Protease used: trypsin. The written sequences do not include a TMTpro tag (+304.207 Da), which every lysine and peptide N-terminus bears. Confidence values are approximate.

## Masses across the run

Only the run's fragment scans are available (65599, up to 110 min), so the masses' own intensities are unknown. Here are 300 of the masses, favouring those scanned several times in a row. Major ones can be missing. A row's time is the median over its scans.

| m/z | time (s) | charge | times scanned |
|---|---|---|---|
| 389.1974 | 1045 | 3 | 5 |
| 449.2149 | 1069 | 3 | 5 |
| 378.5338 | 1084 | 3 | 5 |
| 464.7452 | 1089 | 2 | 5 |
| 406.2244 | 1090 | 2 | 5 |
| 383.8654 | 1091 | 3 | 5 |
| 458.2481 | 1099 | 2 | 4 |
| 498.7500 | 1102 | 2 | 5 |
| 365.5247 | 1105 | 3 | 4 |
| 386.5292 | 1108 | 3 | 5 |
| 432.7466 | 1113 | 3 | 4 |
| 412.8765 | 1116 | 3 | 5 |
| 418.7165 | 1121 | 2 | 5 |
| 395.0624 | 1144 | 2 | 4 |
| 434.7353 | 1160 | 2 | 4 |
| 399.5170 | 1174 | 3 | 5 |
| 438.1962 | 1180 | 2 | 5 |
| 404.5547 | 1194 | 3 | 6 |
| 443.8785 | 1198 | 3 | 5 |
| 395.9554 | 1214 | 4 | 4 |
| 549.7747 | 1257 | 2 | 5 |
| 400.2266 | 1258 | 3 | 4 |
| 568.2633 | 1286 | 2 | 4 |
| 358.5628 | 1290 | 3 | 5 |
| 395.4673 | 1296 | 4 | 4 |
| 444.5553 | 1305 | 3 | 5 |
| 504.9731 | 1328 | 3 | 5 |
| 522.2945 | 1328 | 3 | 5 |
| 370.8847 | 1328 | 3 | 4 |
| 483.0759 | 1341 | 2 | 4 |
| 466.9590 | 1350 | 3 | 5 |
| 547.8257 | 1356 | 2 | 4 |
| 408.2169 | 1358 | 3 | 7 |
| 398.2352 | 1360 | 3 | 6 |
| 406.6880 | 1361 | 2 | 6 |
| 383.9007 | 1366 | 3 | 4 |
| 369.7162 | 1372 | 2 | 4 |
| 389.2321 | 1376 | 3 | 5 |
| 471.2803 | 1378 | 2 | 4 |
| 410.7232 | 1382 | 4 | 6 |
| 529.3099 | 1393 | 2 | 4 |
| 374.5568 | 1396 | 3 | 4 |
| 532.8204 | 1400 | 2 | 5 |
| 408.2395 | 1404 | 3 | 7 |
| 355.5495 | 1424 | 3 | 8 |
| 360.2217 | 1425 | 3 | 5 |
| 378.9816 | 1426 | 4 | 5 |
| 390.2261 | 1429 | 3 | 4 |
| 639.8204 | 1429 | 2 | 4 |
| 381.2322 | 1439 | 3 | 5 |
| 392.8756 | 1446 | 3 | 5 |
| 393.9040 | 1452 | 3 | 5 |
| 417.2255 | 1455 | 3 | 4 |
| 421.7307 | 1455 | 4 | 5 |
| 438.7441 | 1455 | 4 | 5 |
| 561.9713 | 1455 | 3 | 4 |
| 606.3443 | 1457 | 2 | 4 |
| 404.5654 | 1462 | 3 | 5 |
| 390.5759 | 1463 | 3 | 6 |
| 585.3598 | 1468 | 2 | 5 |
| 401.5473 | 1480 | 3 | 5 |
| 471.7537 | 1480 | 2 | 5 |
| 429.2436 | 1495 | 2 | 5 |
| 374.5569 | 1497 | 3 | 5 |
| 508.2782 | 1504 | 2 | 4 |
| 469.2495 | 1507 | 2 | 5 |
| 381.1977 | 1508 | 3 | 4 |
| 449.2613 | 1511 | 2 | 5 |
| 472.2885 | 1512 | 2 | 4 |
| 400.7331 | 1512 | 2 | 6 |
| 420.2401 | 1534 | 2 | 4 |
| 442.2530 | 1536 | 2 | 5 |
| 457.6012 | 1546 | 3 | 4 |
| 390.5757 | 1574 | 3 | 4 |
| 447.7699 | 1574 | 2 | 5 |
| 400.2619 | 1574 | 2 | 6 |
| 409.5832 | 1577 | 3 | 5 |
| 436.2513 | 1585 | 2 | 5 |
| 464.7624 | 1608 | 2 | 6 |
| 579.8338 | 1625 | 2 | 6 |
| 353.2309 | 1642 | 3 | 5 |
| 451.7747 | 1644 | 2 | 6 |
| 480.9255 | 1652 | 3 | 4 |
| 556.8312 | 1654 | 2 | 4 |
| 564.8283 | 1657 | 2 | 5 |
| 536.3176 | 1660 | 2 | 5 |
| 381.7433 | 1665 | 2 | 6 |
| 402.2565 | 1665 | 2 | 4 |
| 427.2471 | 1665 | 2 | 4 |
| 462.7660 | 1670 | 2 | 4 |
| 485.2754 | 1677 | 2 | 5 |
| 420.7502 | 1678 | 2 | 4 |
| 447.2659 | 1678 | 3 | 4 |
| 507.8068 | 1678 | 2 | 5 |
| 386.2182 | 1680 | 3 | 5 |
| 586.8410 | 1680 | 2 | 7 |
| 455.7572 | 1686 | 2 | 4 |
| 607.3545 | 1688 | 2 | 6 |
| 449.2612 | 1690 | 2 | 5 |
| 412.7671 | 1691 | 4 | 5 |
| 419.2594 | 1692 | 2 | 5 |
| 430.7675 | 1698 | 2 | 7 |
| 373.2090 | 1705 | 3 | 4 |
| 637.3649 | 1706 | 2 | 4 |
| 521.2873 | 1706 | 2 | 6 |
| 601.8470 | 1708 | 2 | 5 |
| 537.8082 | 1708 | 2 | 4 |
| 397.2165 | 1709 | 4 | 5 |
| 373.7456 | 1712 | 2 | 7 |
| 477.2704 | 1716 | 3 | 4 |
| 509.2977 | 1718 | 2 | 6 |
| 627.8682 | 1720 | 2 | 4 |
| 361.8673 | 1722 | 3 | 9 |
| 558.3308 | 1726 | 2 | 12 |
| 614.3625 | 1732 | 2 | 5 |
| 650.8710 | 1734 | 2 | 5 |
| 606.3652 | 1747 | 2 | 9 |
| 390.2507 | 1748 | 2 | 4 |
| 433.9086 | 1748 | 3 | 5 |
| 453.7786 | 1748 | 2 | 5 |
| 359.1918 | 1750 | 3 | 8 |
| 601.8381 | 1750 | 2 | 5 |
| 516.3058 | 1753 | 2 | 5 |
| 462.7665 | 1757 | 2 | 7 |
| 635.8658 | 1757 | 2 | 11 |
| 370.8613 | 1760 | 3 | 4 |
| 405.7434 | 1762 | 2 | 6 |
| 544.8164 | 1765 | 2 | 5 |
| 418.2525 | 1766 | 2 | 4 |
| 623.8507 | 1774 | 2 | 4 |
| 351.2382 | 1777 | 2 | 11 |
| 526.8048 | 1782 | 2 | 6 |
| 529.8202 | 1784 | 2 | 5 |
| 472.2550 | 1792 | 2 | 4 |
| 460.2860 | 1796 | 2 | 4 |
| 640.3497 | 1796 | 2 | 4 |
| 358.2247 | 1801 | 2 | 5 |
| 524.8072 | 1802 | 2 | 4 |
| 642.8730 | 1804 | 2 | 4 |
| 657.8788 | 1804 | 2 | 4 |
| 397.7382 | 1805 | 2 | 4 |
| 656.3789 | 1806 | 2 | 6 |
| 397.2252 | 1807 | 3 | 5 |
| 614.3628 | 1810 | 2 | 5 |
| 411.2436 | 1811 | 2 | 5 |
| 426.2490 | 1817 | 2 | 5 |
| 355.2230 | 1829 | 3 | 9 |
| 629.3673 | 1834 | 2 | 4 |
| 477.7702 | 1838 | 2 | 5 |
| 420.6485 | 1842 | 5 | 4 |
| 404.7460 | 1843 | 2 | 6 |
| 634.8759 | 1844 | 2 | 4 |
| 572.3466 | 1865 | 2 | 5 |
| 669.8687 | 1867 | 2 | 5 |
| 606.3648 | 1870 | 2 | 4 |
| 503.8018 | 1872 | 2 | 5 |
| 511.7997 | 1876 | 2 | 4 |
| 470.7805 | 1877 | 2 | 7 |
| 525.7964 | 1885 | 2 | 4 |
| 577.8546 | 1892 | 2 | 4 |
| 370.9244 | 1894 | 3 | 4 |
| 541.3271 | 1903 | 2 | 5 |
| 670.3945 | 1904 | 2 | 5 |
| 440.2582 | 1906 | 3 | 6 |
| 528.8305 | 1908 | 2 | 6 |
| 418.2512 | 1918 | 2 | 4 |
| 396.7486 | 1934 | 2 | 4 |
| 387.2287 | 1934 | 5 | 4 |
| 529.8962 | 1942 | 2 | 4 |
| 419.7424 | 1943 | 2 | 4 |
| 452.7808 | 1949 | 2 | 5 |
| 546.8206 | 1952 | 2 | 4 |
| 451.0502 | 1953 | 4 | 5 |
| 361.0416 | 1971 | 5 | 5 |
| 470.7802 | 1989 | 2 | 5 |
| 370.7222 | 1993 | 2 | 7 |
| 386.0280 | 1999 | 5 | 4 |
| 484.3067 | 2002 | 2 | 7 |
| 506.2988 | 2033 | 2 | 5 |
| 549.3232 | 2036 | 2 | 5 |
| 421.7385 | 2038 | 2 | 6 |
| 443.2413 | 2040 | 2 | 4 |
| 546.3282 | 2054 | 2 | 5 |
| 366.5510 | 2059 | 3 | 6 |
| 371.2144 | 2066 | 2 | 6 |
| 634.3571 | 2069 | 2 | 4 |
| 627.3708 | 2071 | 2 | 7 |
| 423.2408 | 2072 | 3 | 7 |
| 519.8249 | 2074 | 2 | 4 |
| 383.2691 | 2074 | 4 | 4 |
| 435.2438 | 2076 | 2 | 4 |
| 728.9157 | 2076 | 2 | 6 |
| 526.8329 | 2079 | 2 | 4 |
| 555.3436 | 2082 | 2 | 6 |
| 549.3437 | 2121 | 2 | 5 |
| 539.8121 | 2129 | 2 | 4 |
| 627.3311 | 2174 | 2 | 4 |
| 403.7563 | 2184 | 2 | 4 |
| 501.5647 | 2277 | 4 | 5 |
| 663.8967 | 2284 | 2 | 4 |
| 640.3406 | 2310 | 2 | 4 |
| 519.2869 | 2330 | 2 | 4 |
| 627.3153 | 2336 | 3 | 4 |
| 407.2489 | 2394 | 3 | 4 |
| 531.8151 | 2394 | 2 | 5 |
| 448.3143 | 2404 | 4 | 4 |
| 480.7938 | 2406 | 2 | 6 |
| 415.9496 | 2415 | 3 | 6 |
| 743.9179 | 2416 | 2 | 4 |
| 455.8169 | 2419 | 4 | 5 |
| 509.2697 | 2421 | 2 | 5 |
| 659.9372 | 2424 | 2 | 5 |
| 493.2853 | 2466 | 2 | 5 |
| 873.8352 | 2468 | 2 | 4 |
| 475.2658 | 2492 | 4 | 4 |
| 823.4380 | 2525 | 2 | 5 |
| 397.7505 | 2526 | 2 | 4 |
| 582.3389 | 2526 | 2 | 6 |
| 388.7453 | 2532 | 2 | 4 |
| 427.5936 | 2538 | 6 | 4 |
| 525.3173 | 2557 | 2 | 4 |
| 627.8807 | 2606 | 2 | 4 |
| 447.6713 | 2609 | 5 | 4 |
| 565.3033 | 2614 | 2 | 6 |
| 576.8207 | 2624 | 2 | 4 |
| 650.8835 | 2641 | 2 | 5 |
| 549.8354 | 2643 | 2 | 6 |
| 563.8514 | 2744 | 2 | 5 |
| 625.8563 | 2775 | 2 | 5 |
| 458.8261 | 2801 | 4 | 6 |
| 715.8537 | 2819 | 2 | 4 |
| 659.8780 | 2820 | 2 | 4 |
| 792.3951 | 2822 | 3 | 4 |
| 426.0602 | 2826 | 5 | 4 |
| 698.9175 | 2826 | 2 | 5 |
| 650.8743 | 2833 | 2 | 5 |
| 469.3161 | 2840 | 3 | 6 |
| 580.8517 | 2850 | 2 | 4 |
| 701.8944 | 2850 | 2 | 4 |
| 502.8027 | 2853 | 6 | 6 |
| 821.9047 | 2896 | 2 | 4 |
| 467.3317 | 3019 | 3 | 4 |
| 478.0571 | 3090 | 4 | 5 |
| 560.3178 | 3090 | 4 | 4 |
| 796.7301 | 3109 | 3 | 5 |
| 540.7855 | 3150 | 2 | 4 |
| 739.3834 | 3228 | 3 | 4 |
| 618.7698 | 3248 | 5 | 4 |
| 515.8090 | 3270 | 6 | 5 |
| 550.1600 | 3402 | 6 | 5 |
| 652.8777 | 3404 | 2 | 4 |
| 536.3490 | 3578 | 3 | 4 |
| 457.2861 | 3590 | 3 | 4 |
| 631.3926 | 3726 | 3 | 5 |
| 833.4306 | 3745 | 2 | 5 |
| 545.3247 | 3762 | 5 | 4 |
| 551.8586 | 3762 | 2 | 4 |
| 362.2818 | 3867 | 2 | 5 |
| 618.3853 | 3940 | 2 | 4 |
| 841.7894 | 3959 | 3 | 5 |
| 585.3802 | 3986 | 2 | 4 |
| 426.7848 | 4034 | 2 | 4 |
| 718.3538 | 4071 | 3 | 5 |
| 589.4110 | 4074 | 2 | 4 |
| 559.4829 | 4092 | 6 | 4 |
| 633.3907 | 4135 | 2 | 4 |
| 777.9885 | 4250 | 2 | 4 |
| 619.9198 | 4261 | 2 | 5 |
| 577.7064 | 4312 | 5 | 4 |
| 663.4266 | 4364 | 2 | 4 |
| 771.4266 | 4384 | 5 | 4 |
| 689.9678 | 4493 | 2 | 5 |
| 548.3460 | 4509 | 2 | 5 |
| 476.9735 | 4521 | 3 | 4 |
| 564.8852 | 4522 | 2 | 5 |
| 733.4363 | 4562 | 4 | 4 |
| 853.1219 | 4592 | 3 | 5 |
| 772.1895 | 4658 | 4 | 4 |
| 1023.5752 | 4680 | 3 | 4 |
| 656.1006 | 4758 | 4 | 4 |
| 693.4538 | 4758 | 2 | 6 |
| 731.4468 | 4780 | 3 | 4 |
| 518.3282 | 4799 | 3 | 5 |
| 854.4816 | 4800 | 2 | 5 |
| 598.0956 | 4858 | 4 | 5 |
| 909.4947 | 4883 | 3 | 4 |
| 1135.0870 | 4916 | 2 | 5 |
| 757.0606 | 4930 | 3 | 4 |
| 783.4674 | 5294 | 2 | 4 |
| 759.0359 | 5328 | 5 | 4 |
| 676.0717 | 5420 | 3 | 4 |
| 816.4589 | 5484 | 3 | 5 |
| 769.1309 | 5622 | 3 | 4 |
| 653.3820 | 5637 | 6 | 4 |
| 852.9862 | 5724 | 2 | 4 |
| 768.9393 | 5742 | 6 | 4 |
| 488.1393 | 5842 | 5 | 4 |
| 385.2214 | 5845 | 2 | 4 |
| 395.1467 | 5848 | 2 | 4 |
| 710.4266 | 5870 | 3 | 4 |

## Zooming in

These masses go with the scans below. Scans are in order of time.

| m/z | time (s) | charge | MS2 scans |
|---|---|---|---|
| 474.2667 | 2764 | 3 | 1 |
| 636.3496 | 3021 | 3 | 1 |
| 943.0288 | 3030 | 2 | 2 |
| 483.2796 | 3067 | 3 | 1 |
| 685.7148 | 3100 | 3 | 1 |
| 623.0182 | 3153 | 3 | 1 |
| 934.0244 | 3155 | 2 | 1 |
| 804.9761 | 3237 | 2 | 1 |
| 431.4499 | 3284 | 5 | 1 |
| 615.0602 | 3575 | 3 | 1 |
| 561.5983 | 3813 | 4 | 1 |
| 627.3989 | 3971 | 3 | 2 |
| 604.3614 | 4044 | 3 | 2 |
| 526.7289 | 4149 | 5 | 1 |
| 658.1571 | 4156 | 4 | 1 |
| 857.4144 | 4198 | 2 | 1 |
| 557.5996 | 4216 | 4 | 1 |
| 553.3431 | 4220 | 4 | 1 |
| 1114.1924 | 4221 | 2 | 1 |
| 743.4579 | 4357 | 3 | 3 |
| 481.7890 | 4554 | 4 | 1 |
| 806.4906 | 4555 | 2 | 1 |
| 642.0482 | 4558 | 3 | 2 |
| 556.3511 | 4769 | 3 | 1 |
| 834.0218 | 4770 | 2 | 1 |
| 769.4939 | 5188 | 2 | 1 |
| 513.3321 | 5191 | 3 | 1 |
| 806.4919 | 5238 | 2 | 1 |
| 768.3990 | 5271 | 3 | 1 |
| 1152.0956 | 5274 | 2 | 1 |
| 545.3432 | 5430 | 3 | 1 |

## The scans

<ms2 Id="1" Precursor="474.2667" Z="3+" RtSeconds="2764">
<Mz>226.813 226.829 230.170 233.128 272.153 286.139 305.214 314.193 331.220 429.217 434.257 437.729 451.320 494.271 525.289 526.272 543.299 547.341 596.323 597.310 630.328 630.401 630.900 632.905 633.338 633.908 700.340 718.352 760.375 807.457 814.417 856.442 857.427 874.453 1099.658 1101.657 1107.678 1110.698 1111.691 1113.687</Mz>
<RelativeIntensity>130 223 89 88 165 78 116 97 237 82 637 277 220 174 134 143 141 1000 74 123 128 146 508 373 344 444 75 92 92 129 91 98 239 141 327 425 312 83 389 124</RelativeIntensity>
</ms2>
Assignment: ELPYAPDRR
Est. probability: 99%
Assigned peaks:
| m/z | ion |
|---|---|
| 547.341 | b2 |
| 434.257 | b1 |
| 437.729 | y7^2 |
| 857.427 | y7-17 |
| 331.220 | y2 |
| 494.271 | y8^2 |
| 272.153 | y4^2 |
| 526.272 | y4-17 |
| 874.453 | y7 |
| 543.299 | y4 |
| 525.289 | y4-18 |
| 807.457 | b4 |
| 597.310 | y5-17 |
| 305.214 | tag ion |
| 856.442 | y7-18 |
| 314.193 | y2-17 |
| 760.375 | y6-17 |
| 429.217 | y3-17 |
| 700.340 | int PYAPDR |
| 596.323 | y5-18 |

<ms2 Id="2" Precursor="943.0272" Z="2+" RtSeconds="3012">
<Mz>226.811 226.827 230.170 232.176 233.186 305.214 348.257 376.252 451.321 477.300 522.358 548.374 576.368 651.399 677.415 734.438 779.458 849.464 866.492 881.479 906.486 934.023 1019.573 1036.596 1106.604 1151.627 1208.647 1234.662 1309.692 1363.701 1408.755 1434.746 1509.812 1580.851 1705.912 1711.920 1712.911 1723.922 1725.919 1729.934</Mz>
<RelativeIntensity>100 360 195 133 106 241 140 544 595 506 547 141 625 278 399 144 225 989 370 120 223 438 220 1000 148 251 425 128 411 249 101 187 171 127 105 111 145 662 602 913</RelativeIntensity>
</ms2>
Assignment: ATVTGDGLSQEAK
Est. probability: 99%
Assigned peaks:
| m/z | ion |
|---|---|
| 1036.596 | y7 |
| 849.464 | b6 |
| 576.368 | b3 |
| 451.321 | y1 |
| 522.358 | y2 |
| 376.252 | b1 |
| 477.300 | b2 |
| 934.023 | p-18^2 |
| 1208.647 | y9 |
| 1309.692 | y10 |
| 677.415 | b4 |
| 866.492 | y5 |
| 651.399 | y3 |
| 1151.627 | y8 |
| 1363.701 | b11 |
| 305.214 | tag ion |
| 779.458 | y4 |
| 906.486 | b7 |
| 1019.573 | b8 |
| 1434.746 | b12 |
| 1509.812 | y12 |
| 1106.604 | b9 |
| 734.438 | b5 |
| 548.374 | a3 |
| 348.257 | a1 |
| 1234.662 | b10 |
| 1408.755 | y11 |

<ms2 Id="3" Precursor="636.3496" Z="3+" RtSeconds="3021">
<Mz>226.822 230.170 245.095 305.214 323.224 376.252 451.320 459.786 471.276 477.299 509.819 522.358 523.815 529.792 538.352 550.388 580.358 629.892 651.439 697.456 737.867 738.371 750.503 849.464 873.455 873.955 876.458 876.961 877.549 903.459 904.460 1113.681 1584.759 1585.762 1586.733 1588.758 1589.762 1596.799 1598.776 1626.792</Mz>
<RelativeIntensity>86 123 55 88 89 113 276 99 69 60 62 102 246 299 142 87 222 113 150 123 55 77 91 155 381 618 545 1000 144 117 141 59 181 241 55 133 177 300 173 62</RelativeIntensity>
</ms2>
Assignment: ATVTGDGLSQEAK and a sodium ion in place of a proton (+21.982 Da), position not fixed by the fragments
Est. probability: 40%
Assigned peaks:
| m/z | ion |
|---|---|
| 529.792 | y7^2 |
| 451.320 | y1 |
| 849.464 | b6 |
| 376.252 | b1 |
| 522.358 | y2 |
| 305.214 | tag ion |
| 477.299 | b2 |

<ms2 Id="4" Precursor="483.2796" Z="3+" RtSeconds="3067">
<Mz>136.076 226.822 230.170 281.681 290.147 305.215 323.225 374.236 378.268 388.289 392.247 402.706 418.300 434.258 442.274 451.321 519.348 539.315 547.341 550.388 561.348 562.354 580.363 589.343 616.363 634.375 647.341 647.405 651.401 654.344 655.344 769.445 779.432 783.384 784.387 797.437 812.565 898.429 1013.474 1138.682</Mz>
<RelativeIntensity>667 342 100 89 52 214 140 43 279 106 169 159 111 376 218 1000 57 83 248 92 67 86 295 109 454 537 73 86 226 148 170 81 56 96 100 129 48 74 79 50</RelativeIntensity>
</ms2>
Assignment: EISYAEK
Est. probability: 99%
Assigned peaks:
| m/z | ion |
|---|---|
| 451.321 | y1 |
| 136.076 | Imm-Y |
| 634.375 | b3 |
| 616.363 | b3-18 |
| 434.258 | b1 |
| 580.363 | y2 |
| 547.341 | b2 |
| 651.401 | y3 |
| 305.215 | tag ion |
| 797.437 | b4 |
| 281.681 | y2-18^2 |
| 562.354 | y2-18 |
| 769.445 | a4 |
| 519.348 | a2 |
| 779.432 | b4-18 |

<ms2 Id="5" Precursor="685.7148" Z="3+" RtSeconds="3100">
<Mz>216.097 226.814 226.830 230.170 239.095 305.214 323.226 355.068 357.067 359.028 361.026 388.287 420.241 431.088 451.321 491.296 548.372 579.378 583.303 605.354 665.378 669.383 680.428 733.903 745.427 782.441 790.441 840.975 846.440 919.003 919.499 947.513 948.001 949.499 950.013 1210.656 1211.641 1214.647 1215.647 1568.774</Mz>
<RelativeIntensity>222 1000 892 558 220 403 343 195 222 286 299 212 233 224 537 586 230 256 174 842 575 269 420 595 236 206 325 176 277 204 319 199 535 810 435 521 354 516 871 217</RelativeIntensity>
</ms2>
Assignment: none found

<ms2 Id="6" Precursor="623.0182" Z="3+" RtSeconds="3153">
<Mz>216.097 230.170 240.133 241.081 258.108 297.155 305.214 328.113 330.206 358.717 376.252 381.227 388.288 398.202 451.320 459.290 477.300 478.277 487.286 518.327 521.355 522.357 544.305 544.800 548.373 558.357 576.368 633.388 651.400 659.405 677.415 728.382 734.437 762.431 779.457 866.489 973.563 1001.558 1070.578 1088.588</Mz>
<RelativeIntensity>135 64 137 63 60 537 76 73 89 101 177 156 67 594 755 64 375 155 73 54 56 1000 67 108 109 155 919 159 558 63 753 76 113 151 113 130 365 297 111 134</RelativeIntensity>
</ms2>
Assignment: none found

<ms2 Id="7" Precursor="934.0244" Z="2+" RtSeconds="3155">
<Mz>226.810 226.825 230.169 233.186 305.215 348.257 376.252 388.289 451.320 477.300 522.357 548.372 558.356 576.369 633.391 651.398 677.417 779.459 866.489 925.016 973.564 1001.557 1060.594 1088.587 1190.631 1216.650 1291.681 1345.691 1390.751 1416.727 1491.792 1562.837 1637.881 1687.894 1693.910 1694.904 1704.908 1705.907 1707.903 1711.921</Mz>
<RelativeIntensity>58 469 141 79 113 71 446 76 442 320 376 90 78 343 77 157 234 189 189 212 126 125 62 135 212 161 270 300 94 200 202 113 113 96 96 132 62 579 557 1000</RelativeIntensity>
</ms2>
Relative to scan 2, the neutral mass is about 18.01 Da lighter. Recurring here: scan 2's b2, b3, b4, y1, y2, y3, y4 and y5. Shifted by that mass: that scan's b8 to 1001.557, b9 to 1088.587, b10 to 1216.650, b11 to 1345.691, b12 to 1416.727.
Assignment: ATVTGD(-18.01)GLSQEAK
Est. probability: 85%
Assigned peaks:
| m/z | ion |
|---|---|
| 376.252 | b1 |
| 451.320 | y1 |
| 522.357 | y2 |
| 576.369 | b3 |
| 477.300 | b2 |
| 1345.691 | b11 |
| 1291.681 | y10 |
| 677.417 | b4 |
| 1190.631 | y9 |
| 925.016 | p-18^2 |
| 1491.792 | y12 |
| 1416.727 | b12 |
| 866.489 | y5 |
| 779.459 | y4 |
| 1216.650 | b10 |
| 651.398 | y3 |
| 1088.587 | b9 |
| 973.564 | a8 |
| 1001.557 | b8 |
| 305.215 | tag ion |
| 1390.751 | y11 |
| 548.372 | a3 |
| 558.356 | b3-18 |
| 633.391 | y3-18 |
| 348.257 | a1 |
| 1060.594 | a9 |

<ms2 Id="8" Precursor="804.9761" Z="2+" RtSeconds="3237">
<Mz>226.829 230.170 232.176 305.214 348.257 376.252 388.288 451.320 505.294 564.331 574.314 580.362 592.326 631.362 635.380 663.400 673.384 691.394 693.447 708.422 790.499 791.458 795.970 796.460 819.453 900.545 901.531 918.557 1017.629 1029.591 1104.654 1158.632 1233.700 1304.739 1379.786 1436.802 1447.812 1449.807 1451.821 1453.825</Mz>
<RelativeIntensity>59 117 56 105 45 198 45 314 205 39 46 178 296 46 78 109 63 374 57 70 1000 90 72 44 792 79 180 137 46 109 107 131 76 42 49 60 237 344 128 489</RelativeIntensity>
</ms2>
Assignment: AESVQPLEK
Est. probability: 99%
Assigned peaks:
| m/z | ion |
|---|---|
| 790.499 | y4 |
| 819.453 | b5 |
| 691.394 | b4 |
| 451.320 | y1 |
| 592.326 | b3 |
| 505.294 | b2 |
| 376.252 | b1 |
| 901.531 | y5-17 |
| 580.362 | y2 |
| 918.557 | y5 |
| 1158.632 | b8 |
| 663.400 | a4 |
| 1029.591 | b7 |
| 1104.654 | y7 |
| 305.214 | tag ion |
| 791.458 | a5 |
| 900.545 | y5-18 |
| 1233.700 | y8 |
| 795.970 | p-18^2 |
| 673.384 | b4-18 |
| 693.447 | y3 |
| 1017.629 | y6 |
| 574.314 | b3-18 |
| 348.257 | a1 |
| 796.460 | p-17^2 |
| 564.331 | a3 |

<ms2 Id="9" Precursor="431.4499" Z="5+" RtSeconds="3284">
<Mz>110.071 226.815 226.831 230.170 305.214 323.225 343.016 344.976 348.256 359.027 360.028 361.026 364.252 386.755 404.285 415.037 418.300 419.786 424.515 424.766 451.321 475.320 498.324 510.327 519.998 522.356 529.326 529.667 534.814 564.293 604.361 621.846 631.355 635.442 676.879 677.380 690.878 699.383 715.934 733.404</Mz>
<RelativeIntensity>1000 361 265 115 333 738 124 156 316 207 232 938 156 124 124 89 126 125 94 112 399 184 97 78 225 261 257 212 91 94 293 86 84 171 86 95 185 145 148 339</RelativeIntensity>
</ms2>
Assignment: no reliable match

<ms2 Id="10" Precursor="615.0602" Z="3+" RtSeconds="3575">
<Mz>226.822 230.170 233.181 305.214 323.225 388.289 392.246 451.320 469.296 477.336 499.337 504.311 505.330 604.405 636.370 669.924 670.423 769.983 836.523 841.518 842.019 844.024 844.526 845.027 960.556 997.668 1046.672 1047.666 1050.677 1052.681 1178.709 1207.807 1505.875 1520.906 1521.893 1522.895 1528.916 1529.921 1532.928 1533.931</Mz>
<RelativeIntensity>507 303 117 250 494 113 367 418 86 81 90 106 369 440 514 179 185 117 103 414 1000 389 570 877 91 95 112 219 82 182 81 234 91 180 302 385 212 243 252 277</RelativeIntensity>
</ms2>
Assignment: SIMPINKK
Est. probability: 60%
Lower-ranked matches: SIMPLNKK 35%
Mass alone cannot separate the I and L versions.
Assigned peaks, taking the likeliest candidate:
| m/z | ion |
|---|---|
| 636.370 | b3 |
| 604.405 | y5^2 |
| 451.320 | y1 |
| 505.330 | b2 |
| 392.246 | b1 |
| 305.214 | tag ion |
| 1207.807 | y5 |
| 670.423 | y6^2 M+1 |
| 669.924 | y6^2 |
| 997.668 | y3 |
| 960.556 | b6 |
| 499.337 | y3^2 |
| 477.336 | a2 |

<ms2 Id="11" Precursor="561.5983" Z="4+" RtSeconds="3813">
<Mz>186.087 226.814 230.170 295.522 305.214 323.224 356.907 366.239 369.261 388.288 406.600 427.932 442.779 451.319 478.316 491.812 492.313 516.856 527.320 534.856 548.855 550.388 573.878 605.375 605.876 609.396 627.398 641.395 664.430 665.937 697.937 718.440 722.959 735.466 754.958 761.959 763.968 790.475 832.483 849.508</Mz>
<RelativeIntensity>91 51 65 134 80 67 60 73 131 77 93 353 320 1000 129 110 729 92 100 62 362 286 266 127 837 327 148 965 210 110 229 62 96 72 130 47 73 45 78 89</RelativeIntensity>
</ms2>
Assignment: KM(+15.99)VINALNANVK
Est. probability: 99%
Assigned peaks:
| m/z | ion |
|---|---|
| 451.319 | y1 |
| 641.395 | b6^2 |
| 605.876 | b5^2 |
| 492.313 | b3^2 |
| 548.855 | b4^2 |
| 442.779 | b2^2 |
| 550.388 | y2 |
| 697.937 | b7^2 |
| 664.430 | y3 |
| 369.261 | b1^2 |
| 754.958 | b8^2 |
| 186.087 | int NA |
| 849.508 | y5 |
| 305.214 | tag ion |
| 832.483 | y5-17 |
| 735.466 | y4 |
| 718.440 | y4-17 |
| 790.475 | b9^2 |

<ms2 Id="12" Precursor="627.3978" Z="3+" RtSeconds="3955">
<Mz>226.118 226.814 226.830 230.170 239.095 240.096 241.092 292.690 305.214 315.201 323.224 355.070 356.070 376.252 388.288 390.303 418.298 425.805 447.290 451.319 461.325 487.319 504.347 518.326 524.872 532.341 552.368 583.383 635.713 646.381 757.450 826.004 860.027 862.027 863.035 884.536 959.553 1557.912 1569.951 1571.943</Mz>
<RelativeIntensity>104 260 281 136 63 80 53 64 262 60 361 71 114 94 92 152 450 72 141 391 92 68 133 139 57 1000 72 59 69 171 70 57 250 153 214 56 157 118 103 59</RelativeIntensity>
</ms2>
Assignment: IKAPFYTK
Est. probability: 90%
Assigned peaks:
| m/z | ion |
|---|---|
| 418.298 | b1 |
| 451.319 | y1 |
| 305.214 | tag ion |
| 959.553 | y5 |
| 390.303 | a1 |
| 461.325 | b3^2 |
| 425.805 | b2^2 |
| 552.368 | y2 |
| 583.383 | b5^2 |

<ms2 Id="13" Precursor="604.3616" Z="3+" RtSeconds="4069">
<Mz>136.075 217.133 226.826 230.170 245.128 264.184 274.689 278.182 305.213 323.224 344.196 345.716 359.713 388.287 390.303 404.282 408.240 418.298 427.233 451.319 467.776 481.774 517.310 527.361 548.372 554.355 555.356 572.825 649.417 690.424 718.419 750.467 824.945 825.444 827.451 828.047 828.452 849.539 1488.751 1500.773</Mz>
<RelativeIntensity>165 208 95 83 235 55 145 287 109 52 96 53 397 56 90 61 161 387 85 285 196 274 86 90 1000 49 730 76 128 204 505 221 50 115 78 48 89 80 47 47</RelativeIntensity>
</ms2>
Assignment: IHYPFVTTPK
Est. probability: 99%
Assigned peaks:
| m/z | ion |
|---|---|
| 548.372 | y2 |
| 555.356 | b2 |
| 718.419 | b3 |
| 359.713 | b3^2 |
| 418.298 | b1 |
| 278.182 | b2^2 |
| 451.319 | y1 |
| 481.774 | b5^2 |
| 245.128 | int PF |
| 750.467 | y4 |
| 217.133 | int PF-28 |
| 690.424 | a3 |
| 136.075 | Imm-Y |
| 408.240 | b4^2 |
| 274.689 | y2^2 |
| 649.417 | y3 |
| 305.213 | tag ion |
| 344.196 | int PFV |
| 390.303 | a1 |
| 527.361 | a2 |
| 849.539 | y5 |
| 572.825 | b7-18^2 |

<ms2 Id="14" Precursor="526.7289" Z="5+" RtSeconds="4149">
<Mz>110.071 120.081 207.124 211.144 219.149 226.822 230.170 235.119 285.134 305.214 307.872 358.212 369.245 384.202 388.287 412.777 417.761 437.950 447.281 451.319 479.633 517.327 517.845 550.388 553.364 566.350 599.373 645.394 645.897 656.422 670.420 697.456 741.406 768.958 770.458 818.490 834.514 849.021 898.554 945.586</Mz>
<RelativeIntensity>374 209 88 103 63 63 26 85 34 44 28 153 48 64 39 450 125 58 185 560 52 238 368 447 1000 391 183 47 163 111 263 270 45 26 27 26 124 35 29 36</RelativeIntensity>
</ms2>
Assignment: SKPLAPHPLFVHFVK
Est. probability: 99%
Assigned peaks:
| m/z | ion |
|---|---|
| 553.364 | b5^2 |
| 451.319 | y1 |
| 412.777 | b2^2 |
| 550.388 | y2 |
| 566.350 | b10^3 |
| 110.071 | Imm-H |
| 517.845 | b4^2 |
| 697.456 | y3 |
| 670.420 | b7^2 |
| 517.327 | b9^3 |
| 120.081 | Imm-F |
| 447.281 | b7^3 |
| 599.373 | b11^3 |
| 645.897 | y8^2 |
| 358.212 | int PLF |
| 417.761 | y4^2 |
| 834.514 | y4 |
| 211.144 | int PL |
| 207.124 | int PH-28 |
| 235.119 | int PH |
| 384.202 | int FVH |
| 479.633 | b8^3 |
| 741.406 | int PLFVHF |
| 305.214 | tag ion |
| 849.021 | b10^2 |
| 285.134 | int HF |
| 898.554 | b11^2 |

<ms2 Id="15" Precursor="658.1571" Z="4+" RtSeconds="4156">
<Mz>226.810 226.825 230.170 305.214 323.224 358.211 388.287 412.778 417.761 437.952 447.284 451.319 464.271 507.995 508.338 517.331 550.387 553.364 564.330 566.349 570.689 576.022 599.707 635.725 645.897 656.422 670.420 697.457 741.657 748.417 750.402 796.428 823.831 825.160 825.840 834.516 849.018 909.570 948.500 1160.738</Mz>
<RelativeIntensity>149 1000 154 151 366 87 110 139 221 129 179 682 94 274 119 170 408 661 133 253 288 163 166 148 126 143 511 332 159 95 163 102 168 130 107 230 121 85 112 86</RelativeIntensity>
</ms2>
Same neutral mass as scan 14, in a different charge state and at about the same time. Recurring here: scan 14's b10^2, b10^3, y1, y2, y3, y4, y4^2 and y8^2.
Assignment: SKPLAPHPLFVHFVK
Est. probability: 99%
Assigned peaks:
| m/z | ion |
|---|---|
| 451.319 | y1 |
| 553.364 | b5^2 |
| 670.420 | b7^2 |
| 550.387 | y2 |
| 697.457 | y3 |
| 566.349 | b10^3 |
| 834.516 | y4 |
| 417.761 | y4^2 |
| 447.284 | b7^3 |
| 517.331 | b9^3 |
| 305.214 | tag ion |
| 412.778 | b2^2 |
| 645.897 | y8^2 |
| 849.018 | b10^2 |
| 358.211 | int PLF |

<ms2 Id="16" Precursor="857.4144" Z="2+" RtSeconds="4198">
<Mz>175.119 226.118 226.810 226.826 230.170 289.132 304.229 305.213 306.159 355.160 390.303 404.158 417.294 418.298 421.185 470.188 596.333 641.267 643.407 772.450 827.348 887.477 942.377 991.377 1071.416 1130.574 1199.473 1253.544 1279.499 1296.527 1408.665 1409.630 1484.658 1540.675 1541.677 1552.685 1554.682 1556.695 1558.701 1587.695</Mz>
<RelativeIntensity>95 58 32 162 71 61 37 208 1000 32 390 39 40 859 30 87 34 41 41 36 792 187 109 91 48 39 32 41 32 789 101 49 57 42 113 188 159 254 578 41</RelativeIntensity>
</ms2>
Assignment: LPQEDWGYDMR
Est. probability: 99%
Assigned peaks:
| m/z | ion |
|---|---|
| 306.159 | y2 |
| 418.298 | b1 |
| 827.348 | y6 |
| 1296.527 | y10 |
| 390.303 | a1 |
| 305.213 | tag ion |
| 887.477 | b5 |
| 942.377 | y7 |
| 1408.665 | b9 |
| 175.119 | y1 |
| 470.188 | int PQED |
| 289.132 | y2-17 |
| 226.118 | int PQ |
| 1071.416 | y8 |
| 643.407 | b3 |
| 641.267 | y5 |
| 404.158 | y3-17 |
| 1130.574 | b7 |
| 772.450 | b4 |
| 355.160 | int PQE |
| 1199.473 | y9 |
| 1279.499 | y10-17 |
| 421.185 | y3 |

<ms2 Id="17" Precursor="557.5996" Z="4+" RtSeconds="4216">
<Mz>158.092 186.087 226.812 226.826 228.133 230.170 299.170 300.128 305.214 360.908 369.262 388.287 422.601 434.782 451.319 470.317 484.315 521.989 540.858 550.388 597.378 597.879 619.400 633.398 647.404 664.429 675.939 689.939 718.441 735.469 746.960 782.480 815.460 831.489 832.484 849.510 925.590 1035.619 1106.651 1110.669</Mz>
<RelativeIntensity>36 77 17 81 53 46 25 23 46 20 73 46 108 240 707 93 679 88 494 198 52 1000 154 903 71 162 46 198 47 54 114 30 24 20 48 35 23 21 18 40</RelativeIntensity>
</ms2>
Against scan 11, this peptide measures about 15.99 Da lighter. The peaks in common include that scan's b1^2, y1, y2, y3, y4 and y5. Shifted by that mass, divided by the ion's charge: that scan's b2^2 to 434.782, b3^2 to 484.315, b4^2 to 540.858, b5^2 to 597.879, b6^2 to 633.398.
Assignment: KMVINALNANVK
Est. probability: 99%
Assigned peaks:
| m/z | ion |
|---|---|
| 597.879 | b5^2 |
| 633.398 | b6^2 |
| 451.319 | y1 |
| 484.315 | b3^2 |
| 540.858 | b4^2 |
| 434.782 | b2^2 |
| 689.939 | b7^2 |
| 550.388 | y2 |
| 664.429 | y3 |
| 746.960 | b8^2 |
| 186.087 | int NA |
| 369.262 | b1^2 |
| 647.404 | y3-17 |
| 735.469 | y4 |
| 228.133 | int IN |
| 832.484 | y5-17 |
| 718.441 | y4-17 |
| 305.214 | tag ion |
| 158.092 | int NA-28 |
| 849.510 | y5 |
| 782.480 | b9^2 |
| 299.170 | int INA |
| 300.128 | int NAN |

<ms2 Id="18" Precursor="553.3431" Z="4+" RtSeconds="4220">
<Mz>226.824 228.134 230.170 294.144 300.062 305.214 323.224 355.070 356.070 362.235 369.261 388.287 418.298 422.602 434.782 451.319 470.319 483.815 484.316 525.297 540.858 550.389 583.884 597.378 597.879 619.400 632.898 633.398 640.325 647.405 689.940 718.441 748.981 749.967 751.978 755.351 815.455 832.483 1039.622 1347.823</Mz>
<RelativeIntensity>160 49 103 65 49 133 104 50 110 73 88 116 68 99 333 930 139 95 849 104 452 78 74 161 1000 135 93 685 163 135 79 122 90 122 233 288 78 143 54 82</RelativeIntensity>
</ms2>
Compared with scan 17, the neutral mass is about 17.03 Da lighter. Shared peaks include that scan's b2^2, b3^2, b4^2, b5^2, b6^2, b7^2, y1 and y2. Shifted by that mass: scan 17's y3 to 647.405, y4 to 718.441, y5 to 832.483.
Assignment: KMVINALNAN(-17.03)VK
Est. probability: 75%
Assigned peaks:
| m/z | ion |
|---|---|
| 597.879 | b5^2 |
| 451.319 | y1 |
| 484.316 | b3^2 |
| 633.398 | b6^2 |
| 540.858 | b4^2 |
| 434.782 | b2^2 |
| 832.483 | y5 |
| 647.405 | y3 |
| 305.214 | tag ion |
| 718.441 | y4 |
| 369.261 | b1^2 |
| 689.940 | b7^2 |
| 815.455 | y5-17 |
| 550.389 | y2 |
| 228.134 | int IN |

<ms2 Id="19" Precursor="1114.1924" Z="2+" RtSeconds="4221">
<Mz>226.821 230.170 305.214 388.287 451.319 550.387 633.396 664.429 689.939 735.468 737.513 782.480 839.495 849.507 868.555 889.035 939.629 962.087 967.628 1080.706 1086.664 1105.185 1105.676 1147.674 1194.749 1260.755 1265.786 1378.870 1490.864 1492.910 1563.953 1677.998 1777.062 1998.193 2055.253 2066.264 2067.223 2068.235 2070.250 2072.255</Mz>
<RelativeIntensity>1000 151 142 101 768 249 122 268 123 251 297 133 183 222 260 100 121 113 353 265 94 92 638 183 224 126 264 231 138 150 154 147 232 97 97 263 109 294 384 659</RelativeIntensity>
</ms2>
The same neutral mass as scan 17, in a different charge state and at about the same time. The peaks in common include that scan's b6^2, b7^2, b9^2, y1, y2, y3, y4 and y5.
Assignment: KMVINALNANVK
Est. probability: 99%
Assigned peaks:
| m/z | ion |
|---|---|
| 451.319 | y1 |
| 1105.676 | p-17^2 |
| 967.628 | b3 |
| 737.513 | b1 |
| 664.429 | y3 |
| 1080.706 | b4 |
| 1265.786 | b6 |
| 868.555 | b2 |
| 735.468 | y4 |
| 550.387 | y2 |
| 1777.062 | b11 |
| 1378.870 | b7 |
| 1194.749 | b5 |
| 849.507 | y5 |
| 839.495 | b10^2 |
| 1147.674 | y8 |
| 1563.953 | b9 |
| 1492.910 | b8 |
| 1677.998 | b10 |
| 305.214 | tag ion |
| 1490.864 | y11 |
| 782.480 | b9^2 |
| 1260.755 | y9 |
| 689.939 | b7^2 |
| 633.396 | b6^2 |
| 939.629 | a3 |
| 889.035 | b11^2 |
| 1105.185 | p-18^2 |

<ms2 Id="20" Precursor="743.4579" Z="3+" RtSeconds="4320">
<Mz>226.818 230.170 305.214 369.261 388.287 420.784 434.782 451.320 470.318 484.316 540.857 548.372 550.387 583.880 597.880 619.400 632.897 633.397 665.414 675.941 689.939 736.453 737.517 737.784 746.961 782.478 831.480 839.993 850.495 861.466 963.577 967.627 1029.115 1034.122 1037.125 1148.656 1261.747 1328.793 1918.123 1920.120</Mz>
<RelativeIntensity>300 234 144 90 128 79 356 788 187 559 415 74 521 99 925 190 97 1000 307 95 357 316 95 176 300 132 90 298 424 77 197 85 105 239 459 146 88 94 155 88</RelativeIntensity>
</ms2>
Relative to scan 19, the neutral mass is about 0.98 Da heavier. Shared peaks include scan 19's b1, b3, b6^2, b7^2, b9^2, y1 and y2. Moved by the same mass, divided by the ion's charge: scan 19's b10^2 to 839.993, y3 to 665.414, y4 to 736.453, y5 to 850.495, y8 to 1148.656.
Assignment: KMVINALNAN(+0.98)VK
Est. probability: 99%
Assigned peaks:
| m/z | ion |
|---|---|
| 633.397 | b6^2 |
| 597.880 | b5^2 |
| 451.320 | y1 |
| 484.316 | b3^2 |
| 550.387 | y2 |
| 850.495 | y5 |
| 540.857 | b4^2 |
| 689.939 | b7^2 |
| 434.782 | b2^2 |
| 736.453 | y4 |
| 665.414 | y3 |
| 746.961 | b8^2 |
| 839.993 | b10^2 |
| 963.577 | y6 |
| 737.784 | p-17^3 |
| 1148.656 | y8 |
| 305.214 | tag ion |
| 782.478 | b9^2 |
| 737.517 | b1 |
| 369.261 | b1^2 |
| 831.480 | b10-17^2 |
| 1261.747 | y9 |
| 967.627 | b3 |

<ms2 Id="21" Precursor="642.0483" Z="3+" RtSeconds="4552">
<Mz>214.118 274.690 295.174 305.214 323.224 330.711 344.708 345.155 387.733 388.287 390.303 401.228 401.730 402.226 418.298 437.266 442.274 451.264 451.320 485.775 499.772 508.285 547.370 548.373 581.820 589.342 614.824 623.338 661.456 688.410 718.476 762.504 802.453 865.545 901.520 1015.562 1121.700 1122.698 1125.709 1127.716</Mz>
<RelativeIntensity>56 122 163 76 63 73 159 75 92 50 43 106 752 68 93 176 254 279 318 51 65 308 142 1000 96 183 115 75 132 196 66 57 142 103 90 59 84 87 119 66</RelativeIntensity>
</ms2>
Assignment: HFVNVNFTLPK
Est. probability: 99%
Assigned peaks:
| m/z | ion |
|---|---|
| 548.373 | y2 |
| 401.730 | b4^2 |
| 451.320 | y1 |
| 508.285 | b6^2 |
| 451.264 | b5^2 |
| 442.274 | b1 |
| 688.410 | b3 |
| 589.342 | b2 |
| 295.174 | b2^2 |
| 344.708 | b3^2 |
| 802.453 | b4 |
| 661.456 | y3 |
| 274.690 | y2^2 |
| 581.820 | b7^2 |
| 901.520 | b5 |
| 305.214 | tag ion |
| 623.338 | b8-18^2 |
| 499.772 | b6-17^2 |
| 1015.562 | b6 |
| 762.504 | y4 |
| 214.118 | int VN |

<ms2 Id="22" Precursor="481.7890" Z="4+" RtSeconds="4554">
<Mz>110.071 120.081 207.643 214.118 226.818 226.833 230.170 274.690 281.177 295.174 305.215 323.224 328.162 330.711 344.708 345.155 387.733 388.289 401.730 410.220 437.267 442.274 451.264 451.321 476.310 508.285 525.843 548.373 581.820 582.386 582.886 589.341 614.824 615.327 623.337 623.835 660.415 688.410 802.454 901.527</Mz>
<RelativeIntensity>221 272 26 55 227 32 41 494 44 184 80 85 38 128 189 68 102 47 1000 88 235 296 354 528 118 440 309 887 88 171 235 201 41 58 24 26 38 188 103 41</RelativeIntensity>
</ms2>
The same neutral mass as scan 21, in a different charge state and at about the same time. The peaks in common include scan 21's b4^2, b5, b5^2, b6^2, b7^2, y1, y2 and y2^2.
Assignment: HFVNVNFTLPK
Est. probability: 99%
Assigned peaks:
| m/z | ion |
|---|---|
| 401.730 | b4^2 |
| 548.373 | y2 |
| 451.321 | y1 |
| 274.690 | y2^2 |
| 508.285 | b6^2 |
| 451.264 | b5^2 |
| 442.274 | b1 |
| 120.081 | Imm-F |
| 110.071 | Imm-H |
| 589.341 | b2 |
| 344.708 | b3^2 |
| 688.410 | b3 |
| 295.174 | b2^2 |
| 802.454 | b4 |
| 581.820 | b7^2 |
| 305.215 | tag ion |
| 214.118 | int VN |
| 901.527 | b5 |
| 660.415 | a3 |
| 328.162 | int NVN |
| 623.835 | b8-17^2 |
| 623.337 | b8-18^2 |

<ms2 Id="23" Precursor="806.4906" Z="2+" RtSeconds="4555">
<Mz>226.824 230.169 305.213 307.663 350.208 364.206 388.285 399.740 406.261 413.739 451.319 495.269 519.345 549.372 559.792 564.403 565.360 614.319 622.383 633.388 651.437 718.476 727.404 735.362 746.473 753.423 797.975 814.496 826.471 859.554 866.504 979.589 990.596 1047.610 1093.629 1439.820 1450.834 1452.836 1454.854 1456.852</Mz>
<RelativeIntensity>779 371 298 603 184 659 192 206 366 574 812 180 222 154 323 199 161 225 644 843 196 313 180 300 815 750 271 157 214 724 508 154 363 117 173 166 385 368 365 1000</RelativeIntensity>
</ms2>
Assignment: TLNIIMGNK
Est. probability: 99%
Assigned peaks:
| m/z | ion |
|---|---|
| 633.388 | b3 |
| 746.473 | b4 |
| 451.319 | y1 |
| 753.423 | y4 |
| 859.554 | b5 |
| 622.383 | y3 |
| 866.504 | y5 |
| 406.261 | b1 |
| 990.596 | b6 |
| 718.476 | a4 |
| 305.213 | tag ion |
| 797.975 | p-17^2 |
| 519.345 | b2 |
| 1093.629 | y7 |
| 565.360 | y2 |
| 979.589 | y6 |
| 1047.610 | b7 |

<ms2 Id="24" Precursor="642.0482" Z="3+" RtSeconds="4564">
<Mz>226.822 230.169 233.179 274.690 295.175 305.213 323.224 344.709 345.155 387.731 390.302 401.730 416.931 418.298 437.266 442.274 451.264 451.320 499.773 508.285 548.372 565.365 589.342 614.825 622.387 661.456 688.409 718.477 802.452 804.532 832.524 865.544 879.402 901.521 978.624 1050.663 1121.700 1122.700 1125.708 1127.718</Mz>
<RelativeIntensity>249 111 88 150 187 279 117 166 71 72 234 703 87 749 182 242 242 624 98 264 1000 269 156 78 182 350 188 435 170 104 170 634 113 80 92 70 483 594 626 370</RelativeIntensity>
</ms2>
Same precursor as scan 21 and at about the same time. Recurring here: that scan's b4^2, b5, b5^2, b6^2, y1, y2, y2^2 and y3.
Assignment: HFVNVNFTLPK
Est. probability: 99%
Assigned peaks:
| m/z | ion |
|---|---|
| 548.372 | y2 |
| 401.730 | b4^2 |
| 451.320 | y1 |
| 661.456 | y3 |
| 305.213 | tag ion |
| 508.285 | b6^2 |
| 442.274 | b1 |
| 451.264 | b5^2 |
| 688.409 | b3 |
| 295.175 | b2^2 |
| 802.452 | b4 |
| 344.709 | b3^2 |
| 589.342 | b2 |
| 274.690 | y2^2 |
| 499.773 | b6-17^2 |
| 901.521 | b5 |

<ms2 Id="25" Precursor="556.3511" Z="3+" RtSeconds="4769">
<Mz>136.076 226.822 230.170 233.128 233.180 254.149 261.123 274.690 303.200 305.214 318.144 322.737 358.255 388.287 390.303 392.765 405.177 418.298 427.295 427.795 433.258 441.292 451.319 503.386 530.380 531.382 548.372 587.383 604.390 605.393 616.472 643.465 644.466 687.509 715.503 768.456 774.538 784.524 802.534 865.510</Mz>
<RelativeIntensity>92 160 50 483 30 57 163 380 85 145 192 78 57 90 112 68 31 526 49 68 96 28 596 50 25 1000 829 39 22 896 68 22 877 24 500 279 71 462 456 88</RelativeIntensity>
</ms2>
Assignment: LLLASPYGPK
Est. probability: 99%
Assigned peaks:
| m/z | ion |
|---|---|
| 531.382 | b2 |
| 605.393 | y3 |
| 644.466 | b3 |
| 548.372 | y2 |
| 451.319 | y1 |
| 418.298 | b1 |
| 715.503 | b4 |
| 233.128 | int PY-28 |
| 784.524 | b5-18 |
| 802.534 | b5 |
| 274.690 | y2^2 |
| 768.456 | y4 |
| 318.144 | int PYG |
| 261.123 | int PY |
| 305.214 | tag ion |
| 390.303 | a1 |
| 433.258 | y5^2 |
| 136.076 | Imm-Y |
| 865.510 | y5 |
| 303.200 | y3^2 |
| 774.538 | a5 |
| 616.472 | a3 |
| 503.386 | a2 |
| 587.383 | y3-18 |
| 405.177 | int SPYG |
| 687.509 | a4 |

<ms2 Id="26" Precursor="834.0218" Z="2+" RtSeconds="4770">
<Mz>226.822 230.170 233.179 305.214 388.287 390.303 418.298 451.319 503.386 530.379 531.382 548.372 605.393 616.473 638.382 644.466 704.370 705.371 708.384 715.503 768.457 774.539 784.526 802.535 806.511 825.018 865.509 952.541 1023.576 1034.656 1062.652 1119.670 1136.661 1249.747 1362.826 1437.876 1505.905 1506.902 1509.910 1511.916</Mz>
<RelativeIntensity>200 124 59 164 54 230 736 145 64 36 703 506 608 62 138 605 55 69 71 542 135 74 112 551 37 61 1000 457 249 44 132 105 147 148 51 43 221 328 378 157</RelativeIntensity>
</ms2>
The same neutral mass as scan 25, at another charge and at about the same time. Shared peaks include that scan's b3, b4, b5, y1, y2, y3, y4 and y5.
Assignment: LLLASPYGPK
Est. probability: 99%
Assigned peaks:
| m/z | ion |
|---|---|
| 865.509 | y5 |
| 418.298 | b1 |
| 531.382 | b2 |
| 605.393 | y3 |
| 644.466 | b3 |
| 802.535 | b5 |
| 715.503 | b4 |
| 548.372 | y2 |
| 952.541 | y6 |
| 1023.576 | y7 |
| 390.303 | a1 |
| 305.214 | tag ion |
| 1249.747 | y9 |
| 1136.661 | y8 |
| 451.319 | y1 |
| 768.457 | y4 |
| 1062.652 | b7 |
| 784.526 | b5-18 |
| 1119.670 | b8 |
| 774.539 | a5 |
| 503.386 | a2 |
| 616.473 | a3 |
| 825.018 | p-18^2 |
| 1034.656 | a7 |

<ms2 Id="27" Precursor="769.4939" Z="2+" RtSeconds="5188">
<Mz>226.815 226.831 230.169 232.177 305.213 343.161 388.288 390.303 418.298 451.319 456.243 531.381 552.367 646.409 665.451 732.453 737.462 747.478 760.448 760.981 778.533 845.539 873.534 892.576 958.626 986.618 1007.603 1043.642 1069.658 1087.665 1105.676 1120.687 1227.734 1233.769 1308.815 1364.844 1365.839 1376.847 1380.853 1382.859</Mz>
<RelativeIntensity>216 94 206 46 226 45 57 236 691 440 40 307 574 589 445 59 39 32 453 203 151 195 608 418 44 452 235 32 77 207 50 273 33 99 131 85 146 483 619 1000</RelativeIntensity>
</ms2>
Assignment: LLDNLLTK
Est. probability: 99%
Assigned peaks:
| m/z | ion |
|---|---|
| 418.298 | b1 |
| 873.534 | b5 |
| 646.409 | b3 |
| 552.367 | y2 |
| 760.448 | b4 |
| 986.618 | b6 |
| 665.451 | y3 |
| 451.319 | y1 |
| 892.576 | y5 |
| 531.381 | b2 |
| 1120.687 | y7 |
| 390.303 | a1 |
| 1007.603 | y6 |
| 305.213 | tag ion |
| 1087.665 | b7 |
| 760.981 | p-17^2 |
| 845.539 | a5 |
| 778.533 | y4 |
| 1069.658 | b7-18 |
| 732.453 | a4 |
| 343.161 | int LDN |
| 958.626 | a6 |
| 456.243 | int LDNL |

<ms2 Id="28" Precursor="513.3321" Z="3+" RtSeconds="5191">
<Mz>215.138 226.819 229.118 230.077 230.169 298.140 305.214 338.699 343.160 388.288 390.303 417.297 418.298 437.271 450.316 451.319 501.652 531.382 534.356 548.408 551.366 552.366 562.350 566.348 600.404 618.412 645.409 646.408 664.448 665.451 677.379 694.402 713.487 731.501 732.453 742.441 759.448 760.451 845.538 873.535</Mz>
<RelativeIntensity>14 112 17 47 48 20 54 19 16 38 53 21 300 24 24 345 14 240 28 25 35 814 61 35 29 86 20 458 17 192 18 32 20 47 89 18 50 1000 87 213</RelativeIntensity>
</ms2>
Same neutral mass as scan 27, in a different charge state and at about the same time. Shared peaks include scan 27's b1, b2, b3, b4, b5, y1, y2 and y3.
Assignment: LLDNLLTK
Est. probability: 99%
Assigned peaks:
| m/z | ion |
|---|---|
| 760.451 | b4 |
| 552.366 | y2 |
| 646.408 | b3 |
| 451.319 | y1 |
| 418.298 | b1 |
| 531.382 | b2 |
| 873.535 | b5 |
| 665.451 | y3 |
| 732.453 | a4 |
| 845.538 | a5 |
| 618.412 | a3 |
| 305.214 | tag ion |
| 390.303 | a1 |
| 230.077 | int DN |
| 534.356 | y2-18 |
| 742.441 | b4-18 |
| 229.118 | int LD |
| 343.160 | int LDN |
| 215.138 | int LT |

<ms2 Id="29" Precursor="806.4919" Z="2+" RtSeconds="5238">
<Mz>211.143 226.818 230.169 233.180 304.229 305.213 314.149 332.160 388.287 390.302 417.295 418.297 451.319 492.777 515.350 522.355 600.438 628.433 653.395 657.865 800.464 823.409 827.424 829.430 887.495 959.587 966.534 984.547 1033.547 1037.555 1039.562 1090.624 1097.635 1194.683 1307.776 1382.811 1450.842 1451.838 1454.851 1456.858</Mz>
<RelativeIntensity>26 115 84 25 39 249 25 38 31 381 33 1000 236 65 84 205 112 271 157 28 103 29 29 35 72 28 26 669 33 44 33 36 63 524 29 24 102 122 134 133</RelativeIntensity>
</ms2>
Assignment: LPLPSFMAK
Est. probability: 99%
Assigned peaks:
| m/z | ion |
|---|---|
| 418.297 | b1 |
| 984.547 | y6 |
| 1194.683 | y8 |
| 390.302 | a1 |
| 628.433 | b3 |
| 305.213 | tag ion |
| 451.319 | y1 |
| 522.355 | y2 |
| 653.395 | y3 |
| 600.438 | a3 |
| 800.464 | y4 |
| 515.350 | b2 |
| 887.495 | y5 |
| 492.777 | y6^2 |
| 1097.635 | y7 |
| 332.160 | int PSF |
| 1090.624 | b7 |
| 959.587 | b6 |
| 211.143 | int PL |
| 966.534 | y6-18 |
| 314.149 | int PSF-18 |

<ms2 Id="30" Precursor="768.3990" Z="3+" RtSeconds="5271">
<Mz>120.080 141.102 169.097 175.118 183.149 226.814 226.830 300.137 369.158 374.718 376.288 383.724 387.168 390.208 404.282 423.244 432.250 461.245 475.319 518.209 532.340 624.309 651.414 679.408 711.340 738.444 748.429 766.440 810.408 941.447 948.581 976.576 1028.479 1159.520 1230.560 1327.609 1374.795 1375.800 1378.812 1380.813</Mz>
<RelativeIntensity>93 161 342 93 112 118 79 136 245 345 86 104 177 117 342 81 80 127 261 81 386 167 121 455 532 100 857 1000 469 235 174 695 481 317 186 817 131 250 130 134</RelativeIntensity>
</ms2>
Assignment: VAGFSPIPAMSMVSYASGAR
Est. probability: 99%
Assigned peaks:
| m/z | ion |
|---|---|
| 766.440 | b5 |
| 748.429 | b5-18 |
| 1327.609 | y13 |
| 976.576 | b7 |
| 711.340 | y7 |
| 1028.479 | y10 |
| 810.408 | y8 |
| 679.408 | b4 |
| 532.340 | b3 |
| 169.097 | int PA |
| 404.282 | b1 |
| 1159.520 | y11 |
| 475.319 | b2 |
| 941.447 | y9 |
| 1230.560 | y12 |
| 387.168 | int PAMS |
| 948.581 | a7 |
| 624.309 | y6 |
| 141.102 | int PA-28 |
| 300.137 | int PAM |
| 461.245 | y5 |
| 651.414 | a4 |
| 390.208 | y4 |
| 738.444 | a5 |
| 175.118 | y1 |
| 120.080 | Imm-F |
| 376.288 | a1 |
| 518.209 | int PAMSM |

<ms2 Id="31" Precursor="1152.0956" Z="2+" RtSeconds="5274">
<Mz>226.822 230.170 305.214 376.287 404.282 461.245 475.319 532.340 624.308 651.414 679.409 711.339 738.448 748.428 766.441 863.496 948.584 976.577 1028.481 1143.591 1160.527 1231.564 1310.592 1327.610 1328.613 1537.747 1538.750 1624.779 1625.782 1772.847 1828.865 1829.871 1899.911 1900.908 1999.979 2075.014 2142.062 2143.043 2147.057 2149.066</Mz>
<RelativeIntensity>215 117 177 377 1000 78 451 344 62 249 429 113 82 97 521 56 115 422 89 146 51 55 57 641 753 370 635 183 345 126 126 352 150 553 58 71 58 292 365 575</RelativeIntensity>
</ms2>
The same neutral mass as scan 30, at another charge and at about the same time. The peaks in common include that scan's b4, b5, b7, y5, y6, y7, y10 and y13.
Assignment: VAGFSPIPAMSMVSYASGAR
Est. probability: 99%
Assigned peaks:
| m/z | ion |
|---|---|
| 404.282 | b1 |
| 1328.613 | y13 M+1 |
| 1327.610 | y13 |
| 1538.750 | y15 M+1 |
| 766.441 | b5 |
| 475.319 | b2 |
| 679.409 | b4 |
| 976.577 | b7 |
| 376.287 | a1 |
| 1537.747 | y15 |
| 1625.782 | y16 M+1 |
| 532.340 | b3 |
| 651.414 | a4 |
| 1624.779 | y16 |
| 305.214 | tag ion |
| 1899.911 | y19 |
| 1143.591 | p-17^2 |
| 1828.865 | y18 |
| 948.584 | a7 |
| 711.339 | y7 |
| 748.428 | b5-18 |
| 1028.481 | y10 |
| 738.448 | a5 |
| 461.245 | y5 |
| 624.308 | y6 |
| 1310.592 | y13-17 |
| 863.496 | b6 |

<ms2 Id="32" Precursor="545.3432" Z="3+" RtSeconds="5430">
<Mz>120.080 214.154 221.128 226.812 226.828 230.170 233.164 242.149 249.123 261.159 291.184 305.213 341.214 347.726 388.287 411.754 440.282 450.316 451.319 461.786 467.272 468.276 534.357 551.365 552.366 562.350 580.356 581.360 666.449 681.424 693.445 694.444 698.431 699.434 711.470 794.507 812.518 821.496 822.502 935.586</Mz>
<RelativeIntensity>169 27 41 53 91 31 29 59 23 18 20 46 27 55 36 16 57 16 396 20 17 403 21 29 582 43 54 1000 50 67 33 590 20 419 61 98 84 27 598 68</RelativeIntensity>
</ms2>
Assignment: YLLQIFTK
Est. probability: 99%
Assigned peaks:
| m/z | ion |
|---|---|
| 581.360 | b2 |
| 822.502 | b4 |
| 694.444 | b3 |
| 552.366 | y2 |
| 699.434 | y3 |
| 468.276 | b1 |
| 451.319 | y1 |
| 120.080 | Imm-F |
| 794.507 | y4-18 |
| 812.518 | y4 |
| 935.586 | b5 |
| 681.424 | y3-18 |
| 242.149 | int LQ |
| 440.282 | a1 |
| 666.449 | a3 |
| 305.213 | tag ion |
| 221.128 | int FT-28 |
| 233.164 | int IF-28 |
| 341.214 | y3-18^2 |
| 214.154 | int LQ-28 |
| 249.123 | int FT |
| 534.357 | y2-18 |
| 461.786 | y5-18^2 |
| 261.159 | int IF |

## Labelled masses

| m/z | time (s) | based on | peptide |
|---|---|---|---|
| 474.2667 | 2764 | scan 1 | ELPYAPDRR |
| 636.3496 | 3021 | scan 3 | ATVTGDGLSQEAK, carrying a sodium ion in place of a proton (+21.982 Da) at an undetermined site (only a guess) |
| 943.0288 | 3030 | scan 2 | ATVTGDGLSQEAK |
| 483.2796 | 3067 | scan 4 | EISYAEK |
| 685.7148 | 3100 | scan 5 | unlabelled |
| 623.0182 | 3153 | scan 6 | unlabelled |
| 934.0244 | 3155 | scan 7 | ATVTGD(-18.01)GLSQEAK |
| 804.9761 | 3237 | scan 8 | AESVQPLEK |
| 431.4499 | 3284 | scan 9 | unlabelled |
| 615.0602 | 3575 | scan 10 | SIMPINKK (I or L uncertain) |
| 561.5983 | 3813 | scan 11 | KM(+15.99)VINALNANVK |
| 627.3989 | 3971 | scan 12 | IKAPFYTK |
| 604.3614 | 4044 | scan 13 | IHYPFVTTPK |
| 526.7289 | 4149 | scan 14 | SKPLAPHPLFVHFVK |
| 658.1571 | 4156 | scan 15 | SKPLAPHPLFVHFVK |
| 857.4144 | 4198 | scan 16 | LPQEDWGYDMR |
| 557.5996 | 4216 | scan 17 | KMVINALNANVK |
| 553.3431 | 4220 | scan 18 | KMVINALNAN(-17.03)VK (uncertain) |
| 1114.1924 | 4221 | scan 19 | KMVINALNANVK |
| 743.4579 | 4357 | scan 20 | KMVINALNAN(+0.98)VK |
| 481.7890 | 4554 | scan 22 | HFVNVNFTLPK |
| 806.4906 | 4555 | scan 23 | TLNIIMGNK |
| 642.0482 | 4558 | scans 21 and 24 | HFVNVNFTLPK |
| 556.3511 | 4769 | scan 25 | LLLASPYGPK |
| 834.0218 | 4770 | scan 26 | LLLASPYGPK |
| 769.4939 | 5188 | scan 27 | LLDNLLTK |
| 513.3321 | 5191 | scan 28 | LLDNLLTK |
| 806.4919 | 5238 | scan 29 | LPLPSFMAK |
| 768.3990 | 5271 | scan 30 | VAGFSPIPAMSMVSYASGAR |
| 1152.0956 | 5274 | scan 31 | VAGFSPIPAMSMVSYASGAR |
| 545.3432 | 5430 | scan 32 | YLLQIFTK |